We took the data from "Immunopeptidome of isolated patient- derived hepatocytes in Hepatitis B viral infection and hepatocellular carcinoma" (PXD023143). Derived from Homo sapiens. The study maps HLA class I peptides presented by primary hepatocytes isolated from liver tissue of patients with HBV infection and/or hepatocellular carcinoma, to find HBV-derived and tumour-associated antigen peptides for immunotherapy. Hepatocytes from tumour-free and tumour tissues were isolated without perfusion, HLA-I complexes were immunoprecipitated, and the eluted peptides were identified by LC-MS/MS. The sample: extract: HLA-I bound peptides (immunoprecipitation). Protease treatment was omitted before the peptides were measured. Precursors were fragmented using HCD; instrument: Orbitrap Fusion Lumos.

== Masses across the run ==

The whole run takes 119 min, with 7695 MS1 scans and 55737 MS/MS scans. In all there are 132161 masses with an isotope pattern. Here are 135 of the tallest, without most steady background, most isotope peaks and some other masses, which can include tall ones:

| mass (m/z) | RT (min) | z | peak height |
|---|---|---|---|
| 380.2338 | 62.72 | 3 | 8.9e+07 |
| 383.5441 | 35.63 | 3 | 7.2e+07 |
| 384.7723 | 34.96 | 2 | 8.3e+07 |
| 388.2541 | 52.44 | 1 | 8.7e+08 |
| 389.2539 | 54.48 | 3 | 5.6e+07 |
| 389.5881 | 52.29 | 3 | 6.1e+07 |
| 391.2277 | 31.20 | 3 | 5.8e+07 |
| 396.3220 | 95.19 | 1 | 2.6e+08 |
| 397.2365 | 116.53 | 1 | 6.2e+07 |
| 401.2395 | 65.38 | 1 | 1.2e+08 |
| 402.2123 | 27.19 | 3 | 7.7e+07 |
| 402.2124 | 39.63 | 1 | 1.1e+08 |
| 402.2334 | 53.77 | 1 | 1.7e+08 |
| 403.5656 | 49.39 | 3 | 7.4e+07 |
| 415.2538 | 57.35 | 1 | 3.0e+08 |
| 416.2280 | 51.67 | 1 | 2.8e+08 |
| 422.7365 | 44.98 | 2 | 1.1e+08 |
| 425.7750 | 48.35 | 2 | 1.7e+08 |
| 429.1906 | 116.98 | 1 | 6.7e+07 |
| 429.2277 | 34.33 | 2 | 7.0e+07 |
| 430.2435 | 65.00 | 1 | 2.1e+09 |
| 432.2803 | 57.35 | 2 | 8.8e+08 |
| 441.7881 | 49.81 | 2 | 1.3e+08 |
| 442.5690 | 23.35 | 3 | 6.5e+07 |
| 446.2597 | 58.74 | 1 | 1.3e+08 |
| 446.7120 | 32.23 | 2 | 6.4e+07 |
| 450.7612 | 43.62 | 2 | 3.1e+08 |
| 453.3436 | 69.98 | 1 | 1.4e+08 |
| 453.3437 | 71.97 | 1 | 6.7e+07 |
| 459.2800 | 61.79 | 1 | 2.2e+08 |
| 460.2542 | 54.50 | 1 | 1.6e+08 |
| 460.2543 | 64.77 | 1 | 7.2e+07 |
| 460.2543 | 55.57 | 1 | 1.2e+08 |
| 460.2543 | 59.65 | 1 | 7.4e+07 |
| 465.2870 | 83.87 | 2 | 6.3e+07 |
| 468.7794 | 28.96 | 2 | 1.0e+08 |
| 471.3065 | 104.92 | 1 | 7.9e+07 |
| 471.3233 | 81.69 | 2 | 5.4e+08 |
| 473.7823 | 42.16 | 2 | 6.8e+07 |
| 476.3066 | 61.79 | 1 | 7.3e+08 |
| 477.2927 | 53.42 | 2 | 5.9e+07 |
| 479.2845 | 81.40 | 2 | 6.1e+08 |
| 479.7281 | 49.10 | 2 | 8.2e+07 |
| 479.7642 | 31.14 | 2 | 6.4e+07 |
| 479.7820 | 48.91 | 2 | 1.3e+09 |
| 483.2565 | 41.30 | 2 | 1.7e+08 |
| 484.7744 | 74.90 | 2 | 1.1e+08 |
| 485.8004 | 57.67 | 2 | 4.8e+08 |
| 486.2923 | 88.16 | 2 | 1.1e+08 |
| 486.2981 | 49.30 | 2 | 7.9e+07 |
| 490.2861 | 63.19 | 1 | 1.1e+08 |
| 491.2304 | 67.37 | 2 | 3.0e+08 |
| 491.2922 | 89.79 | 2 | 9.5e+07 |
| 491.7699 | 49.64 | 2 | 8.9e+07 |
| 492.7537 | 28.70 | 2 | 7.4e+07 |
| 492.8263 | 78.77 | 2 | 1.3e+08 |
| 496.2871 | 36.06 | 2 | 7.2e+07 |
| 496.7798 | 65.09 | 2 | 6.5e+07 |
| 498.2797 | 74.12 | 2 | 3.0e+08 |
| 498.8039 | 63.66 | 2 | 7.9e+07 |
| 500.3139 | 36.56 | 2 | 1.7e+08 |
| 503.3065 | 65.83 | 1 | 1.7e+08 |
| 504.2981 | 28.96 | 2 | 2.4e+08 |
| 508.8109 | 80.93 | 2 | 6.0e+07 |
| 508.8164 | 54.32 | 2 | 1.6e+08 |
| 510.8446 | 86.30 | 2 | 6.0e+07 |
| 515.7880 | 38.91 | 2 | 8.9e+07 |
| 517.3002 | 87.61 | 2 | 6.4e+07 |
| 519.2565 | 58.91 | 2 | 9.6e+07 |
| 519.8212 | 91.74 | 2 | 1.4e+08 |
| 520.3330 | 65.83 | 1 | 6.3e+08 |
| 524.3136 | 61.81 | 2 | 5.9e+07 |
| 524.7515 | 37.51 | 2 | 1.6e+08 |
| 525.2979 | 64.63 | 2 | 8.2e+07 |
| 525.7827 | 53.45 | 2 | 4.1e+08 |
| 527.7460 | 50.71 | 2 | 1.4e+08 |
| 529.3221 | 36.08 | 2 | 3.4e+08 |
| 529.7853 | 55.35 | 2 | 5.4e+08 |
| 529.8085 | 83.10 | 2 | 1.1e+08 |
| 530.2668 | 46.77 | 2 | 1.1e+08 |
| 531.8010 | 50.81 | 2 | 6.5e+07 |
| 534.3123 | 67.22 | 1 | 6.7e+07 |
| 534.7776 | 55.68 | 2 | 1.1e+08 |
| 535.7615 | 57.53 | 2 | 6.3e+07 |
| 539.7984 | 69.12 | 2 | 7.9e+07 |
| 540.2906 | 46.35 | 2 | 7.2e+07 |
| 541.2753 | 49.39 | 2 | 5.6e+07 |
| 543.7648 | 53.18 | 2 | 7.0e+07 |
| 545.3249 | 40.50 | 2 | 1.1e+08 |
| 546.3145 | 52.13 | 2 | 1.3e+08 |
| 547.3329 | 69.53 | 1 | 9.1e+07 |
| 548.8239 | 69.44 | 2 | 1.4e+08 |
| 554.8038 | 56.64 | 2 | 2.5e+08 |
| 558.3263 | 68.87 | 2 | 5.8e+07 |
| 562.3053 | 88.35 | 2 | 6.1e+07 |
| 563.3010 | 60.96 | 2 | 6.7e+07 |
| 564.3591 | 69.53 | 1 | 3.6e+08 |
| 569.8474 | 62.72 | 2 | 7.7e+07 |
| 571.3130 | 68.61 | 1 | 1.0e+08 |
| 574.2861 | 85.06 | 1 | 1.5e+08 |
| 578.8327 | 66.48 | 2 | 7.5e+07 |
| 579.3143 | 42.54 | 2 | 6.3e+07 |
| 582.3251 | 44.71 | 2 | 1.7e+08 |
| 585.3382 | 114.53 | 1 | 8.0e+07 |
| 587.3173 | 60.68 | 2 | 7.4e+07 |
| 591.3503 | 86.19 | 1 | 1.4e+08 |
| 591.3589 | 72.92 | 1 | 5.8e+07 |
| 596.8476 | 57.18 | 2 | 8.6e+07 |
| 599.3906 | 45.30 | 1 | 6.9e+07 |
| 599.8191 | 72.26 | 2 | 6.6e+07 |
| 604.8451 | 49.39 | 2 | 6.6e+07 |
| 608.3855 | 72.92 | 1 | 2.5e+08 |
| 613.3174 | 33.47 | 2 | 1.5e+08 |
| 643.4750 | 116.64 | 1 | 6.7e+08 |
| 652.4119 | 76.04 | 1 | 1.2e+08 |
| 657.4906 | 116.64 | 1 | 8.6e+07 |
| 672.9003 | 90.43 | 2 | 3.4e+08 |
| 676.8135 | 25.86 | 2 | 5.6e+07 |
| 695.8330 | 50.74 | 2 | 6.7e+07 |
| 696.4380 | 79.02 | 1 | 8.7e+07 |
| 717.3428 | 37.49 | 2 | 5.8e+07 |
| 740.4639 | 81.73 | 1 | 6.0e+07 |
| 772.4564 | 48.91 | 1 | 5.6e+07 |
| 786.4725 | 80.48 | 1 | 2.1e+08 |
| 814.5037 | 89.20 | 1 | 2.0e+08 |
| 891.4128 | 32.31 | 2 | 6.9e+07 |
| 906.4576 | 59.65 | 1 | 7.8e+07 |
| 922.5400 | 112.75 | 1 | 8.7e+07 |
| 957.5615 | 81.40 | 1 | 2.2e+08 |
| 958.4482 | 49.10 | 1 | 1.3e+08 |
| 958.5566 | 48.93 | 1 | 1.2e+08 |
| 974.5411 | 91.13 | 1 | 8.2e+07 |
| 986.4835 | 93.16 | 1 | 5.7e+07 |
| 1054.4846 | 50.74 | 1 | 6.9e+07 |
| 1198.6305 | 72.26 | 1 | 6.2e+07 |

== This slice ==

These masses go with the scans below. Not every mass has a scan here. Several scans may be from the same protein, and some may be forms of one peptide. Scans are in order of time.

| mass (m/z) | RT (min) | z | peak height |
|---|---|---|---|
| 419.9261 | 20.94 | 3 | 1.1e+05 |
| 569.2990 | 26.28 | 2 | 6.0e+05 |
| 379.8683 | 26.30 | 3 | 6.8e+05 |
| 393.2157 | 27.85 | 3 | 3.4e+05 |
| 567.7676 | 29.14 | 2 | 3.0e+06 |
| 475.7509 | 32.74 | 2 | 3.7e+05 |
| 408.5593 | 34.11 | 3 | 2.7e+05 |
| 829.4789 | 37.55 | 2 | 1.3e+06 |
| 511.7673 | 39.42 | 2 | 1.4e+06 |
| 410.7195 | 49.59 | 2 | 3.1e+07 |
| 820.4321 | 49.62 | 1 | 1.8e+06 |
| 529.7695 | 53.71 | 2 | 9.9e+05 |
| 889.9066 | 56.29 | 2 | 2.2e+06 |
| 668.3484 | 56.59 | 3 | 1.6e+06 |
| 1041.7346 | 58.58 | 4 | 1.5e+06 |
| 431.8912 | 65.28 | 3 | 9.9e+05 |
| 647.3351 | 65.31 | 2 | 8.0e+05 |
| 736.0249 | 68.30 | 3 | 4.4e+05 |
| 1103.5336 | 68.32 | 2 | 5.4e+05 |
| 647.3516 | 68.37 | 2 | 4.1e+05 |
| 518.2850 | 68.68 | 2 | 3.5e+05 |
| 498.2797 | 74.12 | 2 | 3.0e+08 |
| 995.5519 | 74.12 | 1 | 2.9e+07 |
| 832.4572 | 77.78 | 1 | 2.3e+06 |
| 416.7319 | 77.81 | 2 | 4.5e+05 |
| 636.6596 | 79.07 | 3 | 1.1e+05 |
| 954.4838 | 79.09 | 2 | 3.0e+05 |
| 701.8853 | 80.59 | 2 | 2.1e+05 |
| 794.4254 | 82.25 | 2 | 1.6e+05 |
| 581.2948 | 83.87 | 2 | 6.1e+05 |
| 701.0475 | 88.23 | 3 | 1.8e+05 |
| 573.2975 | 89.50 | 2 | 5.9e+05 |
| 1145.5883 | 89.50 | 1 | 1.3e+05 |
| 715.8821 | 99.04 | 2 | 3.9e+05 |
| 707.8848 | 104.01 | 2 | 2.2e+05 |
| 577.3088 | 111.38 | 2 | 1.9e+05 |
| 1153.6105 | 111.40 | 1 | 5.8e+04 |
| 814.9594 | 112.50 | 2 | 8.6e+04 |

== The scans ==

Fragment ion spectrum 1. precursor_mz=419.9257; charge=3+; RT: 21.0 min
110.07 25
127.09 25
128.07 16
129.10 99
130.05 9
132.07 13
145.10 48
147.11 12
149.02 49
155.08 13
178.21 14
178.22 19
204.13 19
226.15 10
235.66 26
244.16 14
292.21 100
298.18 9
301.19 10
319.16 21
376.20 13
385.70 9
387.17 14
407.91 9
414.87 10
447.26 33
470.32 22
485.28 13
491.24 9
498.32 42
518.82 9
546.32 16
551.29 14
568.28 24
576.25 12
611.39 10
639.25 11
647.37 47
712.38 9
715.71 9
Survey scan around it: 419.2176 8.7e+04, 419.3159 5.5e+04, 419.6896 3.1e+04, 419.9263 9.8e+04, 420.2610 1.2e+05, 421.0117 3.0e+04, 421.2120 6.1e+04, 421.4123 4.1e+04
First choice: GRKGVITVKDGK
Confidence in the match: 99%
Fragment ions: 129.10 y1-H2O, 647.37 y6, 498.32 b5, 447.26 y4, 470.32 a5, 319.16 y3, 204.13 y2, 546.32 y5, 147.11 y1, 611.39 b6, 518.82 b10-H2O^2

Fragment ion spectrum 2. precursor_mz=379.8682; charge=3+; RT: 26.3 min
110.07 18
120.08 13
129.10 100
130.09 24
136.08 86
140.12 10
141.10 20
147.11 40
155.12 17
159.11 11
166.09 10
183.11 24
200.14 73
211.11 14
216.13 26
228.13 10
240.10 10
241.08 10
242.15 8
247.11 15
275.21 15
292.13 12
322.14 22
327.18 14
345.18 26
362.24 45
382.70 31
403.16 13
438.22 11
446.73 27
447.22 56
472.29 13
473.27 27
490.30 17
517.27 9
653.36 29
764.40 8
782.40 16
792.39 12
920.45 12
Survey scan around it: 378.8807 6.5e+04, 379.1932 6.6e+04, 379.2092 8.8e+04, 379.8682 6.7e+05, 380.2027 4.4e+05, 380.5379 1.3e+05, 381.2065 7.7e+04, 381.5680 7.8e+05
First choice: NLQEYQSKK
Confidence in the match: 99%
Fragment ions: 129.10 y1-H2O, 136.08 immonium Y, 200.14 a2, 447.22 y7-NH3^2, 362.24 y3, 147.11 y1, 382.70 y6-H2O^2, 653.36 y5, 473.27 y4-NH3, 446.73 y7-H2O^2, 216.13 int(SK), 130.09 y1-NH3, 490.30 y4, 782.40 y6, 275.21 y2, 211.11 b2-NH3, 327.18 y5^2, 472.29 y4-H2O, 292.13 int(YQ), 228.13 b2, 242.15 int(LQ), 764.40 y6-H2O

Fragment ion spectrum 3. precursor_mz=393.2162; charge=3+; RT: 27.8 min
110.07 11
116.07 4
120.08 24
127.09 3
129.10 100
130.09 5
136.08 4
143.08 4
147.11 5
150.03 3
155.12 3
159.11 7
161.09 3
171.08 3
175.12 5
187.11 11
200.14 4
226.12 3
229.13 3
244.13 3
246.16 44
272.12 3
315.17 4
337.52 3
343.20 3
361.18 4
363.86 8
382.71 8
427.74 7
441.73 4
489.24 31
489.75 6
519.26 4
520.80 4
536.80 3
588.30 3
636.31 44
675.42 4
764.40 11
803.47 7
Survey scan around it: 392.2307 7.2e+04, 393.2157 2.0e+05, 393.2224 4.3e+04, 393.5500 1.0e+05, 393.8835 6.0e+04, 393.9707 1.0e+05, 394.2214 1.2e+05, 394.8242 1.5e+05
First choice: AKDVKFGADAR
Confidence in the match: 99%
Fragment ions: 636.31 y6, 246.16 y2, 489.24 y5, 120.08 immonium F, 764.40 y7, 382.71 y7^2, 489.75 y9^2, 175.12 y1, 361.18 y3, 315.17 b3, 200.14 b2, 229.13 y2-NH3, 343.20 int(KDV), 244.13 int(KD)

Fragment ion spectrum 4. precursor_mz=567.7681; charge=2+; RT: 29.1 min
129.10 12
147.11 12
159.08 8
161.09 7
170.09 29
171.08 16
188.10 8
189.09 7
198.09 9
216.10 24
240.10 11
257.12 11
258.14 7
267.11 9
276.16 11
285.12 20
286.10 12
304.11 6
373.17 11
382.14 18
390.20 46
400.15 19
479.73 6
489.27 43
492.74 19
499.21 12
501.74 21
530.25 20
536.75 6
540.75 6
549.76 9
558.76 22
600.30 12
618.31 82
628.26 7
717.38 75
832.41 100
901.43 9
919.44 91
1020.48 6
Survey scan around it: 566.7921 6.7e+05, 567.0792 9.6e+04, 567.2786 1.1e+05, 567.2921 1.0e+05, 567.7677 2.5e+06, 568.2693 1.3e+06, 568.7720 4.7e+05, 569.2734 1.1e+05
First choice: GGTSDVEVNEK
Confidence in the match: 99%
Fragment ions: 832.41 y7, 919.44 y8, 618.31 y5, 717.38 y6, 390.20 y3, 489.27 y4, 216.10 b3, 558.76 precursor-H2O^2, 501.74 y9-H2O^2, 285.12 b4-H2O, 530.25 y10-H2O^2, 400.15 b5-H2O, 171.08 int(TS-H2O), 286.10 int(TSD-H2O), 600.30 y5-H2O, 129.10 y1-H2O, 499.21 b6-H2O, 147.11 y1, 373.17 y3-NH3, 276.16 y2, 198.09 b3-H2O, 901.43 y8-H2O, 188.10 a3, 159.08 int(GT), 161.09 int(TS-CO), 628.26 b7-H2O, 258.14 y2-H2O, 189.09 int(TS), 1020.48 y9, 304.11 int(TSD)

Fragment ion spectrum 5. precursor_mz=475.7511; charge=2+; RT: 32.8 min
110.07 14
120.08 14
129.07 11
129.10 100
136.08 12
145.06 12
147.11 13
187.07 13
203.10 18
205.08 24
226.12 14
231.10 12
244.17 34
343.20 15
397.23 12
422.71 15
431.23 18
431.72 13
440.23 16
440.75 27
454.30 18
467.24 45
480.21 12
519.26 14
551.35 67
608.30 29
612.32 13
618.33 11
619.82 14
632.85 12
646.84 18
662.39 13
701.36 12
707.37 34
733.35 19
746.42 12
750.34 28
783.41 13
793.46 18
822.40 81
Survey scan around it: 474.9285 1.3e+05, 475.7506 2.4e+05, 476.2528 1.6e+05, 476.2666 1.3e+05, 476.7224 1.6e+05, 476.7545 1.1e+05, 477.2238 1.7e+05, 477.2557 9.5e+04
First choice: KDVKFGADA
Confidence in the match: 98%
Fragment ions: 822.40 y8, 467.24 precursor-NH3^2, 707.37 y7, 608.30 y6, 205.08 y2, 431.23 b8^2, 343.20 b3, 422.71 b8-NH3^2, 226.12 b2-H2O, 120.08 immonium F, 187.07 y2-H2O, 480.21 y5, 746.42 b7

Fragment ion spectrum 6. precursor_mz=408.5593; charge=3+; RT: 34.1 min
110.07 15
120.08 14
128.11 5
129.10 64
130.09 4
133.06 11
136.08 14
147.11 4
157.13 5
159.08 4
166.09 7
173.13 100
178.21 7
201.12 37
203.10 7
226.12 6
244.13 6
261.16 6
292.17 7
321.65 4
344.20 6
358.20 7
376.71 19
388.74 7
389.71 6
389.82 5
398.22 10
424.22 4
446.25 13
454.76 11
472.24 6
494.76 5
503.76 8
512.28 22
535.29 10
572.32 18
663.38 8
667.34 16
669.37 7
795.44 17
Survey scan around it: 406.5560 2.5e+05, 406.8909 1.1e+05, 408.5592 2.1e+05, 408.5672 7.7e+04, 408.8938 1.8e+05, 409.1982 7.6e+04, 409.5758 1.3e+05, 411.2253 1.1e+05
First choice: SIDLKDKYKN
Confidence in the match: 99%
Fragment ions: 173.13 a2, 201.12 b2, 512.28 y8^2, 795.44 y6, 667.34 y5, 136.08 immonium Y, 446.25 y7-NH3^2, 133.06 y1, 454.76 y7^2, 398.22 y6^2, 535.29 y4-NH3, 503.76 y8-NH3^2, 292.17 int(KY), 389.71 y6-NH3^2, 472.24 int(DLKD), 261.16 y2, 244.13 y2-NH3, 424.22 y3

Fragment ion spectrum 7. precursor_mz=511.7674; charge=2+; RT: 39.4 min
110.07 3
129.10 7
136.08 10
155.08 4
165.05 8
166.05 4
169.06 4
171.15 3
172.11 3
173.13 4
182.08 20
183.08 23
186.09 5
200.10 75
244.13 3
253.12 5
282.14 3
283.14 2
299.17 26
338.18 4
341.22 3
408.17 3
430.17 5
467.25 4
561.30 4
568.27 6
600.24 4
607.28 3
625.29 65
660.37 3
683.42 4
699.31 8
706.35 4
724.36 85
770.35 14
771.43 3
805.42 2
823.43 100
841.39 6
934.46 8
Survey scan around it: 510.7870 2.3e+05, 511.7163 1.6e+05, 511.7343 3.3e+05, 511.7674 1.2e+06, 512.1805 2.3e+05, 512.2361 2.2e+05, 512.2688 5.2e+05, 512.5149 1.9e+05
First choice: AQVVGTERY
Confidence in the match: 99%
Fragment ions: 823.43 y7, 724.36 y6, 200.10 b2, 625.29 y5, 299.17 b3, 183.08 b2-NH3, 182.08 y1, 136.08 immonium Y, 934.46 y8-NH3, 568.27 y4, 338.18 y2, 467.25 y8-H2O^2, 706.35 y6-H2O, 607.28 y5-H2O, 172.11 a2, 282.14 b3-NH3, 805.42 y7-H2O

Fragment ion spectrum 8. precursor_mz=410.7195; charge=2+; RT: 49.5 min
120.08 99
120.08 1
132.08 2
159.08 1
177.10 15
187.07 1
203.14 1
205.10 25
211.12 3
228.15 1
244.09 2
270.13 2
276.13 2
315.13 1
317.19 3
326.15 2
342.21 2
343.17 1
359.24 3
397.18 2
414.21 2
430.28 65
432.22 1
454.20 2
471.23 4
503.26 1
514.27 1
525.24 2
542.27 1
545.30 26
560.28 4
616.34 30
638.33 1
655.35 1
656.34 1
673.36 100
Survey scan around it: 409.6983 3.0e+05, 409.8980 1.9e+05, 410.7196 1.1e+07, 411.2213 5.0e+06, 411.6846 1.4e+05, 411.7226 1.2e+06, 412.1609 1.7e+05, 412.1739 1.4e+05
First choice: FGADARAL
Confidence in the match: 99%
Fragment ions: 673.36 y7, 120.08 immonium F, 430.28 y4, 616.34 y6, 545.30 y5, 205.10 b2, 177.10 a2, 359.24 y3, 342.21 y3-NH3, 244.09 int(GAD), 276.13 b3, 414.21 int(ADAR), 228.15 int(AR), 187.07 int(AD), 656.34 y7-NH3, 315.13 int(GADA), 159.08 int(AD-CO), 655.35 y7-H2O, 343.17 int(DAR), 203.14 y2

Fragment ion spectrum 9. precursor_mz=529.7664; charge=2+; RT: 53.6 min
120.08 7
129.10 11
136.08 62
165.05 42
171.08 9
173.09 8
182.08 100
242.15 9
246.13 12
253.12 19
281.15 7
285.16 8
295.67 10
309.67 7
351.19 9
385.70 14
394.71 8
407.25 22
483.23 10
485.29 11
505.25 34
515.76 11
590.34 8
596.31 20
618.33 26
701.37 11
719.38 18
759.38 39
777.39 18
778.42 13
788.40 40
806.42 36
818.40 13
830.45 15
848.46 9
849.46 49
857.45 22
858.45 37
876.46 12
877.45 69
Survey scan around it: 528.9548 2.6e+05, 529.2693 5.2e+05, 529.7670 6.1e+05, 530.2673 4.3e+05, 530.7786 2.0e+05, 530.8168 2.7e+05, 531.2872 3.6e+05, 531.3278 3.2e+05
First choice: RFNSITSAY
Confidence in the match: 99%
Fragment ions: 182.08 y1, 877.45 b8, 136.08 immonium Y, 849.46 a8, 788.40 b7-H2O, 806.42 b7, 505.25 b4, 618.33 b5, 253.12 y2, 719.38 b6, 778.42 a7, 701.37 b6-H2O, 351.19 b6-H2O^2, 590.34 a5, 394.71 b7-H2O^2, 309.67 b5^2, 120.08 immonium F

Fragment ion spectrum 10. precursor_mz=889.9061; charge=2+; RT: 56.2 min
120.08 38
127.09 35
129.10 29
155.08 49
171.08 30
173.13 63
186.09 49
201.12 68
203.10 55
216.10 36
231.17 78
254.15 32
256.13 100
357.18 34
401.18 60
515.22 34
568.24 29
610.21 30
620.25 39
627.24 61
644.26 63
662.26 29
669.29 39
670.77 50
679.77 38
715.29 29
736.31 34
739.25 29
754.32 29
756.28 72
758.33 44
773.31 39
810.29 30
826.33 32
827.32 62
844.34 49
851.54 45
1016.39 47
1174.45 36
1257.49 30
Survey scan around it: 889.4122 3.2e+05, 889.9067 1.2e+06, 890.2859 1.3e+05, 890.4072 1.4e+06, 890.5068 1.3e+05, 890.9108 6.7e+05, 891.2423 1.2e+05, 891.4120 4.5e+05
First choice: ANNTNEEAGDGTTTATVL
Confidence in the match: 99%
Fragment ions: 231.17 y2, 756.28 b7-NH3, 201.12 int(TV), 644.26 b6, 173.13 int(TV-CO), 827.32 b8-NH3, 627.24 b6-NH3, 401.18 b4, 203.10 int(TT), 186.09 b2, 844.34 b8, 1016.39 b10, 773.31 b7, 216.10 int(NT), 1174.45 b12, 515.22 b5, 826.33 b8-H2O, 1257.49 b13-H2O

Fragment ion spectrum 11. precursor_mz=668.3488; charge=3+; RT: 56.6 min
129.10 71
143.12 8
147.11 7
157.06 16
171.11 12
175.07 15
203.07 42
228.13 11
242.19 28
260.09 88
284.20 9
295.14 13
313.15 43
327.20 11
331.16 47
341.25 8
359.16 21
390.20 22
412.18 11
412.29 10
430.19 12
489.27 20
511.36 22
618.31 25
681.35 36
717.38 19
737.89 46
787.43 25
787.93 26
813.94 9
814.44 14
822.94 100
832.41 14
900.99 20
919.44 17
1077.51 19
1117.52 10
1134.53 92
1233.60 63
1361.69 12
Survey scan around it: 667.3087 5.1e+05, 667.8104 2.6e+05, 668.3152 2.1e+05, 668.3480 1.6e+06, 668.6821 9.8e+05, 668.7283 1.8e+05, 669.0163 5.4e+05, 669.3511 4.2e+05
Against scan 4, this peptide measures about 868.50 Da heavier. Recurring here: that scan's y1, y3, y4, y5, y6, y7 and y8.
First choice: SDGVAVLKVGGTSDVEVNEK
Confidence in the match: 99%
Fragment ions: 822.94 y16^2, 1134.53 y11, 260.09 b3, 129.10 y1-H2O, 1233.60 y12, 331.16 a4, 737.89 y14^2, 203.07 b2, 681.35 y13^2, 242.19 int(LK), 787.93 y15^2 M+1, 787.43 y15^2, 618.31 y5, 390.20 y3, 359.16 b4, 900.99 y18^2, 489.27 y4, 717.38 y6, 1077.51 y10, 919.44 y8, 175.07 a2, 832.41 y7, 814.44 y16-NH3^2, 430.19 b5, 171.11 int(VA), 1361.69 y13, 228.13 int(GVA), 327.20 int(GVAV), 412.18 b5-H2O, 412.29 int(AVLK), 284.20 int(AVL), 813.94 y16-H2O^2, 143.12 int(VA-CO), 341.25 int(VLK), 147.11 y1

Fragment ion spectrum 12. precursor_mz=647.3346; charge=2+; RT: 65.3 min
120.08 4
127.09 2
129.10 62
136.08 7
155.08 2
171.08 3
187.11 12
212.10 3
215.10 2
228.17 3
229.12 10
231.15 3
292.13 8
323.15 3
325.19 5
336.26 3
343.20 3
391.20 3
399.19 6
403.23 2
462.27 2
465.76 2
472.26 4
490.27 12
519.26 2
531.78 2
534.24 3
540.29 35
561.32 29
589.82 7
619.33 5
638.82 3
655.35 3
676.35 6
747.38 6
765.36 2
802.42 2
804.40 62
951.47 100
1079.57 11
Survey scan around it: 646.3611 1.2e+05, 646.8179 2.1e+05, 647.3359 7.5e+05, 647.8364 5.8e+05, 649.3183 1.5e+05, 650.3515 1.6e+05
First choice: DVKFGADARALM
Confidence in the match: 99%
Fragment ions: 951.47 y9, 540.29 y10^2, 561.32 y5, 187.11 a2, 490.27 b4, 1079.57 y10, 589.82 y11^2, 676.35 y6, 747.38 y7, 325.19 b3-H2O, 472.26 b4-H2O, 120.08 immonium F, 343.20 b3, 638.82 precursor-NH3^2, 228.17 int(VK), 215.10 b2, 531.78 y10-NH3^2, 462.27 a4

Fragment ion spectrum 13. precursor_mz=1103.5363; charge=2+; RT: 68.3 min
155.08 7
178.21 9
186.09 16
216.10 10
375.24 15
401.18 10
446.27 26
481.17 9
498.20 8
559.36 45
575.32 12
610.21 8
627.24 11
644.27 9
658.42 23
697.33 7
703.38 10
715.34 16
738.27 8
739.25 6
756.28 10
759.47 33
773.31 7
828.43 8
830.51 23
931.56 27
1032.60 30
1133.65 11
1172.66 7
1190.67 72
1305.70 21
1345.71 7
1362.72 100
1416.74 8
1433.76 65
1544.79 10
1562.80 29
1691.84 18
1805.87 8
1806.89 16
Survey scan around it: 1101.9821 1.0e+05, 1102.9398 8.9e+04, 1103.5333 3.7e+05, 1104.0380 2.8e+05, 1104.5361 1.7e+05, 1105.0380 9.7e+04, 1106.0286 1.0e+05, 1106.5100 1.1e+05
Compared with scan 10, the neutral mass is about 427.26 Da heavier. The peaks in common include scan 10's b2, b4, b6 and b7. Shifted by that mass: scan 10's y2 to 658.42 (y6 here).
First choice: ANNTNEEAGDGTTTATVLARSI
Confidence in the match: 99%
Fragment ions: 1362.72 y14, 1190.67 y12, 1433.76 y15, 559.36 y5, 759.47 y7, 1032.60 y10, 1562.80 y16, 931.56 y9, 446.27 y4, 830.51 y8, 658.42 y6, 1305.70 y13, 1691.84 y17, 1806.89 y18 M+1, 186.09 b2, 375.24 y3, 1133.65 y11, 627.24 b6-NH3, 1544.79 y16-H2O, 401.18 b4, 756.28 b7-NH3, 216.10 int(NT), 644.27 b6, 498.20 b5-NH3, 1416.74 y15-NH3, 1805.87 y18, 773.31 b7, 1172.66 y12-H2O

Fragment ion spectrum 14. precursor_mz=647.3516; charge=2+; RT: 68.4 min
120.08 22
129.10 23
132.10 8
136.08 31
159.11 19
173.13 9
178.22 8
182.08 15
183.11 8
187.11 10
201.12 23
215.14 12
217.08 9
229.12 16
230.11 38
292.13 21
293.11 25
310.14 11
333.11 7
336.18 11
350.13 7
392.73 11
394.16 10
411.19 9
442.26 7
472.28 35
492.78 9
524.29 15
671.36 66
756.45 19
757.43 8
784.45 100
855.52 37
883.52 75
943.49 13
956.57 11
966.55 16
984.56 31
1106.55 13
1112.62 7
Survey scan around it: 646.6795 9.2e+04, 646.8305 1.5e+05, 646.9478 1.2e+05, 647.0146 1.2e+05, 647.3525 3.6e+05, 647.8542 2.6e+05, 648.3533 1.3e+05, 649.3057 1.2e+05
First choice: RQPAAFIVTQY
Confidence in the match: 99%
Fragment ions: 784.45 b7, 883.52 b8, 671.36 b6, 230.11 int(TQ), 855.52 a8, 136.08 immonium Y, 984.56 b9, 293.11 y2-NH3, 201.12 int(VT), 120.08 immonium F, 292.13 y2-H2O, 756.45 a7, 966.55 b9-H2O, 182.08 y1, 524.29 b5, 956.57 a9, 310.14 y2, 336.18 b6^2, 392.73 b7^2, 394.16 y3-NH3, 173.13 int(VT-CO), 492.78 b9^2, 411.19 y3, 183.11 int(VT-H2O), 1112.62 b10, 442.26 b8^2

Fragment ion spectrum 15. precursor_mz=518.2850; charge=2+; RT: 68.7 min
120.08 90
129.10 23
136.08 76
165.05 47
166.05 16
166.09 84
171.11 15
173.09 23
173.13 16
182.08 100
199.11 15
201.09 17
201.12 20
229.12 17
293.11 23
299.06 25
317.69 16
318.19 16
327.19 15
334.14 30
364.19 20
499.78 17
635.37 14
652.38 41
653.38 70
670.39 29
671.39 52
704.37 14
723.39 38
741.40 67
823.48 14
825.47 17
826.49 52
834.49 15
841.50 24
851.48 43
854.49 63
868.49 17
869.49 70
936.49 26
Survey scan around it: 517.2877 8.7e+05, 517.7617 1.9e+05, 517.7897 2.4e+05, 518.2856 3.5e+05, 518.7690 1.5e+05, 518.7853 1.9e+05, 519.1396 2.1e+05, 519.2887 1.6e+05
First choice: VPRPGFSLY
Confidence in the match: 90%
Fragment ions: 182.08 y1, 120.08 immonium F, 136.08 immonium Y, 741.40 b7, 854.49 b8, 826.49 a8, 723.39 b7-H2O, 936.49 y8, 364.19 y3-H2O

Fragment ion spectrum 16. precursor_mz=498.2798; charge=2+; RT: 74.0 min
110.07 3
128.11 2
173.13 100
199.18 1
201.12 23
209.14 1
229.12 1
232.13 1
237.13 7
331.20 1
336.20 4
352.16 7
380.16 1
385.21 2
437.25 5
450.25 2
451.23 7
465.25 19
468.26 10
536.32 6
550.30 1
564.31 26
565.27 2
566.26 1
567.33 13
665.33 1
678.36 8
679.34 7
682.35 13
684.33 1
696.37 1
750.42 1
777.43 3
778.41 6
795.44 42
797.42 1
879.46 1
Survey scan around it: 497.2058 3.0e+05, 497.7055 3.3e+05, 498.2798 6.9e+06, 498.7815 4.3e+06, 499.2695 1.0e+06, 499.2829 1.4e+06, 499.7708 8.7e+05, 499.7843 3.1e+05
First choice: SILDVHVNV
Confidence in the match: 99%
Fragment ions: 173.13 a2, 795.44 y7, 201.12 b2, 465.25 int(LDVH), 682.35 y6, 567.33 y5, 468.26 y4, 451.23 y4-NH3, 237.13 int(VH), 352.16 int(DVH), 778.41 y7-NH3, 336.20 int(VHV), 777.43 y7-H2O, 110.07 immonium H, 450.25 y4-H2O, 209.14 int(VH-CO), 665.33 y6-NH3, 229.12 int(LD), 232.13 y2, 550.30 y5-NH3, 331.20 y3

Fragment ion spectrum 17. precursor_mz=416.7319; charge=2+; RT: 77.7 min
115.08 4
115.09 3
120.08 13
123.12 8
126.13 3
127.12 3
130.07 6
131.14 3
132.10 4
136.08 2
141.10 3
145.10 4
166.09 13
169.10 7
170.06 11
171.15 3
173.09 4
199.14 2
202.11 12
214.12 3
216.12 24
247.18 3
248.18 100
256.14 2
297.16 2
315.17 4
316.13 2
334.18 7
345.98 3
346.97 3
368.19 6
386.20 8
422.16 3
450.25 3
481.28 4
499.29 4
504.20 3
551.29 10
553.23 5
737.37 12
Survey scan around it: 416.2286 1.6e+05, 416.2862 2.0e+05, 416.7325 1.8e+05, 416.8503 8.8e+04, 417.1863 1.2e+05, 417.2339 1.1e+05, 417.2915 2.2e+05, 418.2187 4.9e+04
First choice: TAAAALPAF
Confidence in the match: 90%
Fragment ions: 120.08 immonium F, 166.09 y1, 386.20 b5, 334.18 y3, 368.19 b5-H2O, 499.29 b6, 315.17 b4, 145.10 a2, 173.09 b2, 481.28 b6-H2O, 214.12 int(AAA), 297.16 b4-H2O

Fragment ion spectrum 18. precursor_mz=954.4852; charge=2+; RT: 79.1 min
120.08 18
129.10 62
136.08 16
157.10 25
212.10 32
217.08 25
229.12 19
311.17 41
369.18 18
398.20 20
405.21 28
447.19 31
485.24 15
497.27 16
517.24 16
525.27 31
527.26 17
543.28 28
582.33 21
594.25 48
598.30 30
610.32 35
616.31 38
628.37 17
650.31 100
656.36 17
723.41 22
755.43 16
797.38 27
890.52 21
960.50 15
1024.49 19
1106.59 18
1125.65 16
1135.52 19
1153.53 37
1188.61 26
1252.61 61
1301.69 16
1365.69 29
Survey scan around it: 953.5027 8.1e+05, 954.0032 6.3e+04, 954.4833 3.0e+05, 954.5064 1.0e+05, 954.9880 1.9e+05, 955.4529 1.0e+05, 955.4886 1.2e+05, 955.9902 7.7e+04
First choice: GVEGSLIVEKIM(ox)QSSSEV
Confidence in the match: 90%
Fragment ions: 129.10 a2, 1252.61 y11, 1153.53 y10, 525.27 b6-H2O, 1365.69 y12, 543.28 b6, 1188.61 y11-CH4SO, 157.10 b2, 1135.52 y10-H2O, 1024.49 y9, 229.12 y2-H2O, 656.36 b7, 628.37 a7, 755.43 b8, 1125.65 b11, 1301.69 y12-CH4SO, 960.50 y9-CH4SO

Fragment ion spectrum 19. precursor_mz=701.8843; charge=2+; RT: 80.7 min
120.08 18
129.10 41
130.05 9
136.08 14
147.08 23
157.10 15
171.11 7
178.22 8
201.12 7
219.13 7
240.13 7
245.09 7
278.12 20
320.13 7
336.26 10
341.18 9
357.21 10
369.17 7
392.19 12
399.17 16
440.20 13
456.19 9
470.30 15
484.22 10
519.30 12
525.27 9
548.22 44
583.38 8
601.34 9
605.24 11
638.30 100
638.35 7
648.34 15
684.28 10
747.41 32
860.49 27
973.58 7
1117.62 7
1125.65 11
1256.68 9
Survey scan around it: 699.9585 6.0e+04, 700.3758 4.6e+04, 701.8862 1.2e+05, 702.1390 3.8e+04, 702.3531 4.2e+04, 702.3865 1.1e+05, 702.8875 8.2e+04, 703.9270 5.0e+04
Against scan 18, this peptide measures about 505.20 Da lighter. Shared peaks include that scan's b2 and b11. Shifted by that mass: scan 18's y9 to 519.30 (y4 here), y10 to 648.34 (y5 here), y11 to 747.41 (y6 here), y12 to 860.49 (y7 here).
First choice: GVEGSLIVEKIMQ
Confidence in the match: 99%
Fragment ions: 129.10 a2, 747.41 y6, 860.49 y7, 147.08 y1, 278.12 y2, 648.34 y5, 470.30 int(IVEK), 157.10 b2, 519.30 y4, 1125.65 b11, 357.21 int(VEK), 525.27 b6-H2O, 1256.68 b12, 130.05 y1-NH3, 973.58 y8, 638.35 b7-H2O, 1117.62 y10

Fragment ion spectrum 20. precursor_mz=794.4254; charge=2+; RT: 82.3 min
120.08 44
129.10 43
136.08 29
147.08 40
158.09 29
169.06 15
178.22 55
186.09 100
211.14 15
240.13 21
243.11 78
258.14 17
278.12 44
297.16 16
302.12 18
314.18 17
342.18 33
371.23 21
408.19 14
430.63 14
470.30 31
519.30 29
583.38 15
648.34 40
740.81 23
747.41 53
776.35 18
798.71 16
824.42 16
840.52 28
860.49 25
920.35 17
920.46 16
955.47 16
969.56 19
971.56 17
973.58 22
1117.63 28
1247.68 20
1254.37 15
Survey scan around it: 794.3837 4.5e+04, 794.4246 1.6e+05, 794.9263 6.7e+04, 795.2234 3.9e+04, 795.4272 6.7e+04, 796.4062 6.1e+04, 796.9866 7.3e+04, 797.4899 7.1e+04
Compared with scan 19, the neutral mass is about 185.08 Da heavier. Recurring here: scan 19's y1, y2, y4, y5, y6, y7, y8 and y10. Shifted by that mass: that scan's b2 to 342.18 (b4 here).
First choice: NAGVEGSLIVEKIMQ
Confidence in the match: 99%
Fragment ions: 186.09 b2, 243.11 b3, 747.41 y6, 278.12 y2, 147.08 y1, 648.34 y5, 342.18 b4, 470.30 int(IVEK), 158.09 a2, 519.30 y4, 1117.63 y10, 860.49 y7, 973.58 y8, 371.23 int(EKI), 240.13 int(EK-H2O), 258.14 int(EK), 314.18 a4, 824.42 b9-NH3, 169.06 b2-NH3

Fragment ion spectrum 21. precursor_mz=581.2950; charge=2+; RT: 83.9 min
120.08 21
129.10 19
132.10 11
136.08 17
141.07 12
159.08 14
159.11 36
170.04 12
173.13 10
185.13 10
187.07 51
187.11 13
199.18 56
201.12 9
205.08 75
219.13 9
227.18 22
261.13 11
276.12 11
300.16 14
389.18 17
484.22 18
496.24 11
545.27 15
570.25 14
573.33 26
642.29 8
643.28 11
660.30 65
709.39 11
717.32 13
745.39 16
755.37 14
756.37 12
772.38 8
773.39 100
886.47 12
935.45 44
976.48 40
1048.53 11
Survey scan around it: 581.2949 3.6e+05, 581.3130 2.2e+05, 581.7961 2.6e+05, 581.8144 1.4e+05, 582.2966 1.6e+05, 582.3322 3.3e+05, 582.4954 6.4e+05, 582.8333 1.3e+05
First choice: M(ox)LQGVDLLADA
Confidence in the match: 99%
Fragment ions: 773.39 b7, 205.08 y2, 660.30 b6, 199.18 int(LL-CO), 187.07 y2-H2O, 227.18 int(LL), 389.18 b3, 745.39 a7, 545.27 b5, 300.16 int(LAD), 755.37 b7-H2O, 756.37 b7-NH3, 886.47 b8, 709.39 b7-CH4SO, 643.28 b6-NH3, 261.13 b2, 276.12 y3, 185.13 int(LA), 642.29 b6-H2O

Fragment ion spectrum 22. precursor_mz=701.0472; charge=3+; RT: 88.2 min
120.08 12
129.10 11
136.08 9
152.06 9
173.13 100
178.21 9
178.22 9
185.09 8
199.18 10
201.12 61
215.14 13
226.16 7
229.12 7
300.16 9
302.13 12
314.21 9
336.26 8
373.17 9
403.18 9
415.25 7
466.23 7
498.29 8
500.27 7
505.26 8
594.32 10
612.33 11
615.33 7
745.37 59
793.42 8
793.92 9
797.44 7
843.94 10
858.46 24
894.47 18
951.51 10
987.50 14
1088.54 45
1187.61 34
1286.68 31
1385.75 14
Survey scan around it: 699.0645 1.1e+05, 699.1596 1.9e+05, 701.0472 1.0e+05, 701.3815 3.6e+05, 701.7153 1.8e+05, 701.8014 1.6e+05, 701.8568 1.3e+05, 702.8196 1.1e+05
First choice: SLLTTAEVVVTEIPKEEKD
Confidence in the match: 99%
Fragment ions: 173.13 a2, 201.12 b2, 745.37 y6, 1088.54 y9, 1187.61 y10, 1286.68 y11, 858.46 y7, 894.47 y16^2, 987.50 y8, 1385.75 y12, 215.14 int(LT), 302.13 int(TAE), 612.33 int(PKEEK), 843.94 y15^2, 300.16 int(AEV), 793.92 y14^2 M+1, 373.17 y3-H2O, 403.18 int(TTAE), 314.21 b3, 793.42 y14^2, 498.29 b5-H2O, 229.12 int(EV), 226.16 int(PK), 797.44 b8-H2O, 415.25 b4

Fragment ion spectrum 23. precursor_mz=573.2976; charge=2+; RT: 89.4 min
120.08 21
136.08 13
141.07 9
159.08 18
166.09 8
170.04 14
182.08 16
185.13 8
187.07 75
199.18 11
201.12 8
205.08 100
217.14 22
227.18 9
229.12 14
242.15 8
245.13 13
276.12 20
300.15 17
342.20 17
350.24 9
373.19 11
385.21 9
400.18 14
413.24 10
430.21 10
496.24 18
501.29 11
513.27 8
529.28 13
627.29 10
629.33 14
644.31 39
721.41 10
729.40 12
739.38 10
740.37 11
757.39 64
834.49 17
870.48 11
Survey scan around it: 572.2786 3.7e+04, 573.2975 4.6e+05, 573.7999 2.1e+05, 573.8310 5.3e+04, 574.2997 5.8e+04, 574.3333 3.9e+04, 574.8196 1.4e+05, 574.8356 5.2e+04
Relative to scan 21, this peptide measures about 15.99 Da lighter. The peaks in common include scan 21's y2 and y3. Moved by the same mass: scan 21's b2 to 245.13, b3 to 373.19, b5 to 529.28, b6 to 644.31, b7 to 757.39.
First choice: MLQGVDLLADA
Confidence in the match: 99%
Fragment ions: 205.08 y2, 187.07 y2-H2O, 757.39 b7, 644.31 b6, 217.14 a2, 276.12 y3, 342.20 int(DLL), 300.15 int(LAD), 400.18 int(QGVD), 229.12 int(DL), 529.28 b5, 245.13 b2, 729.40 a7, 373.19 b3, 870.48 b8, 501.29 a5, 199.18 int(LL-CO), 740.37 b7-NH3, 739.38 b7-H2O, 430.21 b4, 627.29 b6-NH3, 413.24 int(DLLA), 227.18 int(LL), 385.21 int(GVDL), 242.15 int(LQ), 201.12 int(DL-CO), 185.13 int(LA)

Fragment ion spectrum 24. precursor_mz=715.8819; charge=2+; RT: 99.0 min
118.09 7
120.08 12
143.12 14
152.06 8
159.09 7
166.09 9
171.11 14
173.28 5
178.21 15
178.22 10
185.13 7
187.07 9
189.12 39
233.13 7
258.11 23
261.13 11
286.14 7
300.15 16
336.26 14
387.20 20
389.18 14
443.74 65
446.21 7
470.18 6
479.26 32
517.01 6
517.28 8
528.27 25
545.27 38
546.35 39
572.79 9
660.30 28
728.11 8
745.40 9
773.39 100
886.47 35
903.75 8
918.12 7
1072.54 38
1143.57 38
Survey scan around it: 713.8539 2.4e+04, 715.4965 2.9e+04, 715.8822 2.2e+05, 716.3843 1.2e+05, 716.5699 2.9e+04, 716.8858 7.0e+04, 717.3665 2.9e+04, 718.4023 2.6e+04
Relative to scan 21, this peptide measures about 269.17 Da heavier. Shared peaks include that scan's b2, b3, b5, b6, b7 and b8.
First choice: M(ox)LQGVDLLADAVAV
Confidence in the match: 99%
Fragment ions: 773.39 b7, 189.12 y2, 1072.54 b10, 1143.57 b11, 545.27 b5, 886.47 b8, 660.30 b6, 258.11 int(ADA), 300.15 int(LAD), 171.11 y2-H2O, 389.18 b3, 261.13 b2, 187.07 int(AD), 517.28 a5, 233.13 a2, 118.09 y1, 446.21 b4, 286.14 int(DAV), 185.13 int(LA)

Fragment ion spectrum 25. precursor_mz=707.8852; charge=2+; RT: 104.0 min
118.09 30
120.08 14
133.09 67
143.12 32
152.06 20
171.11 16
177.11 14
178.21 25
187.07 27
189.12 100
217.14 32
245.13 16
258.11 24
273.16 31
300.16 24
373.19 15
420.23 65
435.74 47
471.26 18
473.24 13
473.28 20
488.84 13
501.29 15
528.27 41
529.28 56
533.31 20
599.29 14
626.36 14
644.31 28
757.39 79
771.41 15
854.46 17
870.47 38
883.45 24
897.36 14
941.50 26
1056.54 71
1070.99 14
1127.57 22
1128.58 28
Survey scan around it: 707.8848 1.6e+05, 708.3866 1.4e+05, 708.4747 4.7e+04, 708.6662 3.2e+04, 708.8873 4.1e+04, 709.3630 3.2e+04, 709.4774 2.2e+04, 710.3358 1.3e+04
Relative to scan 24, the neutral mass is about 15.99 Da lighter. Recurring here: scan 24's y1 and y2. Shifted by that mass: scan 24's b2 to 245.13, b3 to 373.19, b5 to 529.28, b6 to 644.31, b7 to 757.39.
First choice: MLQGVDLLADAVAV
Confidence in the match: 99%
Fragment ions: 189.12 y2, 757.39 b7, 1056.54 b10, 529.28 b5, 870.47 b8, 217.14 a2, 118.09 y1, 644.31 b6, 1128.58 b11 M+1, 187.07 int(AD), 941.50 b9, 300.16 int(LAD), 258.11 int(ADA), 1127.57 b11, 245.13 b2, 171.11 y2-H2O, 373.19 b3, 501.29 a5

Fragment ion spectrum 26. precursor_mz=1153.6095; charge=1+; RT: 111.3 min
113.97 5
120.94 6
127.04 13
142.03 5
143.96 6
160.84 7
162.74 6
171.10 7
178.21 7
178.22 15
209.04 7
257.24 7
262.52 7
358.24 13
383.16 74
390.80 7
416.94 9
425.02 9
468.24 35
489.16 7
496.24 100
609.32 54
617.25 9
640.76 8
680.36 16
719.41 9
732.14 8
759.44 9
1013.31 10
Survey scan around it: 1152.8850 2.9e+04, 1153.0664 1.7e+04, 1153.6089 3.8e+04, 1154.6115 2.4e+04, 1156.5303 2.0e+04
Relative to scan 25, the neutral mass is about 261.15 Da lighter. Shifted by that mass: scan 25's b6 to 383.16 (b4 here), b7 to 496.24 (b5 here), b8 to 609.32 (b6 here), b9 to 680.36 (b7 here).
First choice: (pyro)-QGVDLLADAVAV
Confidence in the match: 90%
Fragment ions: 496.24 b5, 383.16 b4, 609.32 b6, 468.24 a5, 680.36 b7

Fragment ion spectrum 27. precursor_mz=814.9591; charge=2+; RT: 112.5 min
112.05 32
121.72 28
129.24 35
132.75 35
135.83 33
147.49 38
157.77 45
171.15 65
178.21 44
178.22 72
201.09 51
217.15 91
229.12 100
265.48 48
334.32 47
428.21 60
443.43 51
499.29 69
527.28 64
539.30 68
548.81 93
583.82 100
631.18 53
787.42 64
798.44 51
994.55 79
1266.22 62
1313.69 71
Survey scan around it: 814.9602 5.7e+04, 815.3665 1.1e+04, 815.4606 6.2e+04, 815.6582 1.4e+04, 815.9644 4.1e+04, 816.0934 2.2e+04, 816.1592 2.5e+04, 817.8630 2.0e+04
First choice: LDAAGVASLLTTAEVVV
Confidence in the match: 90%
Fragment ions: 229.12 b2, 217.15 y2, 994.55 b11-H2O, 1313.69 b14, 499.29 a6, 527.28 b6, 428.21 b5, 798.44 b9

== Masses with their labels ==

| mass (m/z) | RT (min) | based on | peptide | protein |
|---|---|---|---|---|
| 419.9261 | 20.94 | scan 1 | GRKGVITVKDGK | HSPD1 |
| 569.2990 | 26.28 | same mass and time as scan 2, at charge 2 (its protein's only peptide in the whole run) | NLQEYQSKK | SUCLG2 (rests on one peptide) |
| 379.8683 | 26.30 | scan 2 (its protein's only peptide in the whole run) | NLQEYQSKK | SUCLG2 (rests on one peptide) |
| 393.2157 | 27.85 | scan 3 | AKDVKFGADAR | HSPD1 |
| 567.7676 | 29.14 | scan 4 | GGTSDVEVNEK | HSPD1 |
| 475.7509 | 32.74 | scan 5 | KDVKFGADA | HSPD1 |
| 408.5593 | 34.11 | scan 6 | SIDLKDKYKN | HSPD1 |
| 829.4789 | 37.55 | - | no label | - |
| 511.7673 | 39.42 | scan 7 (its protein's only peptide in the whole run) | AQVVGTERY | PLD2 (rests on one peptide) |
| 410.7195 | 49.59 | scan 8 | FGADARAL | HSPD1 |
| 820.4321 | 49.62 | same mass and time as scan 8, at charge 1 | FGADARAL | HSPD1 |
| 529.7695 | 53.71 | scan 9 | RFNSITSAY | RAB12 |
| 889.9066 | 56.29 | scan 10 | ANNTNEEAGDGTTTATVL | HSPD1 |
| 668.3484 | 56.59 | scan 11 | SDGVAVLKVGGTSDVEVNEK | HSPD1 |
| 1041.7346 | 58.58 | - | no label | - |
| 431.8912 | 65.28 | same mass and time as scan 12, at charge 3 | DVKFGADARALM | HSPD1 |
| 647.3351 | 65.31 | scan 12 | DVKFGADARALM | HSPD1 |
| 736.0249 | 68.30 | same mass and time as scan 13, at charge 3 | ANNTNEEAGDGTTTATVLARSI | HSPD1 |
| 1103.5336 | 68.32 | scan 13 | ANNTNEEAGDGTTTATVLARSI | HSPD1 |
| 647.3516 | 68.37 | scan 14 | RQPAAFIVTQY | PTPRK |
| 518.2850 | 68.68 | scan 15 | VPRPGFSLY | TAT |
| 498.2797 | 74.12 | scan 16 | SILDVHVNV | TAT |
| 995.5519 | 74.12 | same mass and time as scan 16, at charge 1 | SILDVHVNV | TAT |
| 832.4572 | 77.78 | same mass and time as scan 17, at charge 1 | TAAAALPAF | PTPRK |
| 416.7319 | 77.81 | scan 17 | TAAAALPAF | PTPRK |
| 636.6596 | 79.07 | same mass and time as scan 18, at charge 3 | GVEGSLIVEKIM(ox)QSSSEV | HSPD1 |
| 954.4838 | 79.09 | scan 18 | GVEGSLIVEKIM(ox)QSSSEV | HSPD1 |
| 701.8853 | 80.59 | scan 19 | GVEGSLIVEKIMQ | HSPD1 |
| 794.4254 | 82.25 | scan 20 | NAGVEGSLIVEKIMQ | HSPD1 |
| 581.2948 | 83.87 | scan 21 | M(ox)LQGVDLLADA | HSPD1 |
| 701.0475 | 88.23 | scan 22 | SLLTTAEVVVTEIPKEEKD | HSPD1 |
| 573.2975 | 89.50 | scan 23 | MLQGVDLLADA | HSPD1 |
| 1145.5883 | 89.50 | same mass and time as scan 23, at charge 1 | MLQGVDLLADA | HSPD1 |
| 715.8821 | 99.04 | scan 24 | M(ox)LQGVDLLADAVAV | HSPD1 |
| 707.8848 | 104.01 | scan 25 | MLQGVDLLADAVAV | HSPD1 |
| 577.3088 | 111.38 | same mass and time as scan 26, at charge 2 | (pyro)-QGVDLLADAVAV | HSPD1 |
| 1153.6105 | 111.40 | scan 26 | (pyro)-QGVDLLADAVAV | HSPD1 |
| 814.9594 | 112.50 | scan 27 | LDAAGVASLLTTAEVVV | HSPD1 |

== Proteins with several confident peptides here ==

- Scans 1, 3, 4, 5, 6, 8, 10, 11, 12, 13, 18, 19, 20, 21, 22, 23, 24, 25, 26 and 27: 18 peptides of 60 kDa heat shock protein, mitochondrial (HSPD1, P10809). These scans cover residues 27-53, 83-92, 102-123, 194-205, 398-417, 482-501 and 530-555 of its 573 residues.
- Scans 14 and 17: 2 peptides of Receptor-type tyrosine-protein phosphatase kappa (PTPRK, Q15262). These scans cover residues 4-12 and 1239-1249 of its 1439 residues.
- Scans 15 and 16: 2 peptides of Tyrosine aminotransferase (TAT, P17735). These scans cover residues 16-24 and 164-172 of its 454 residues.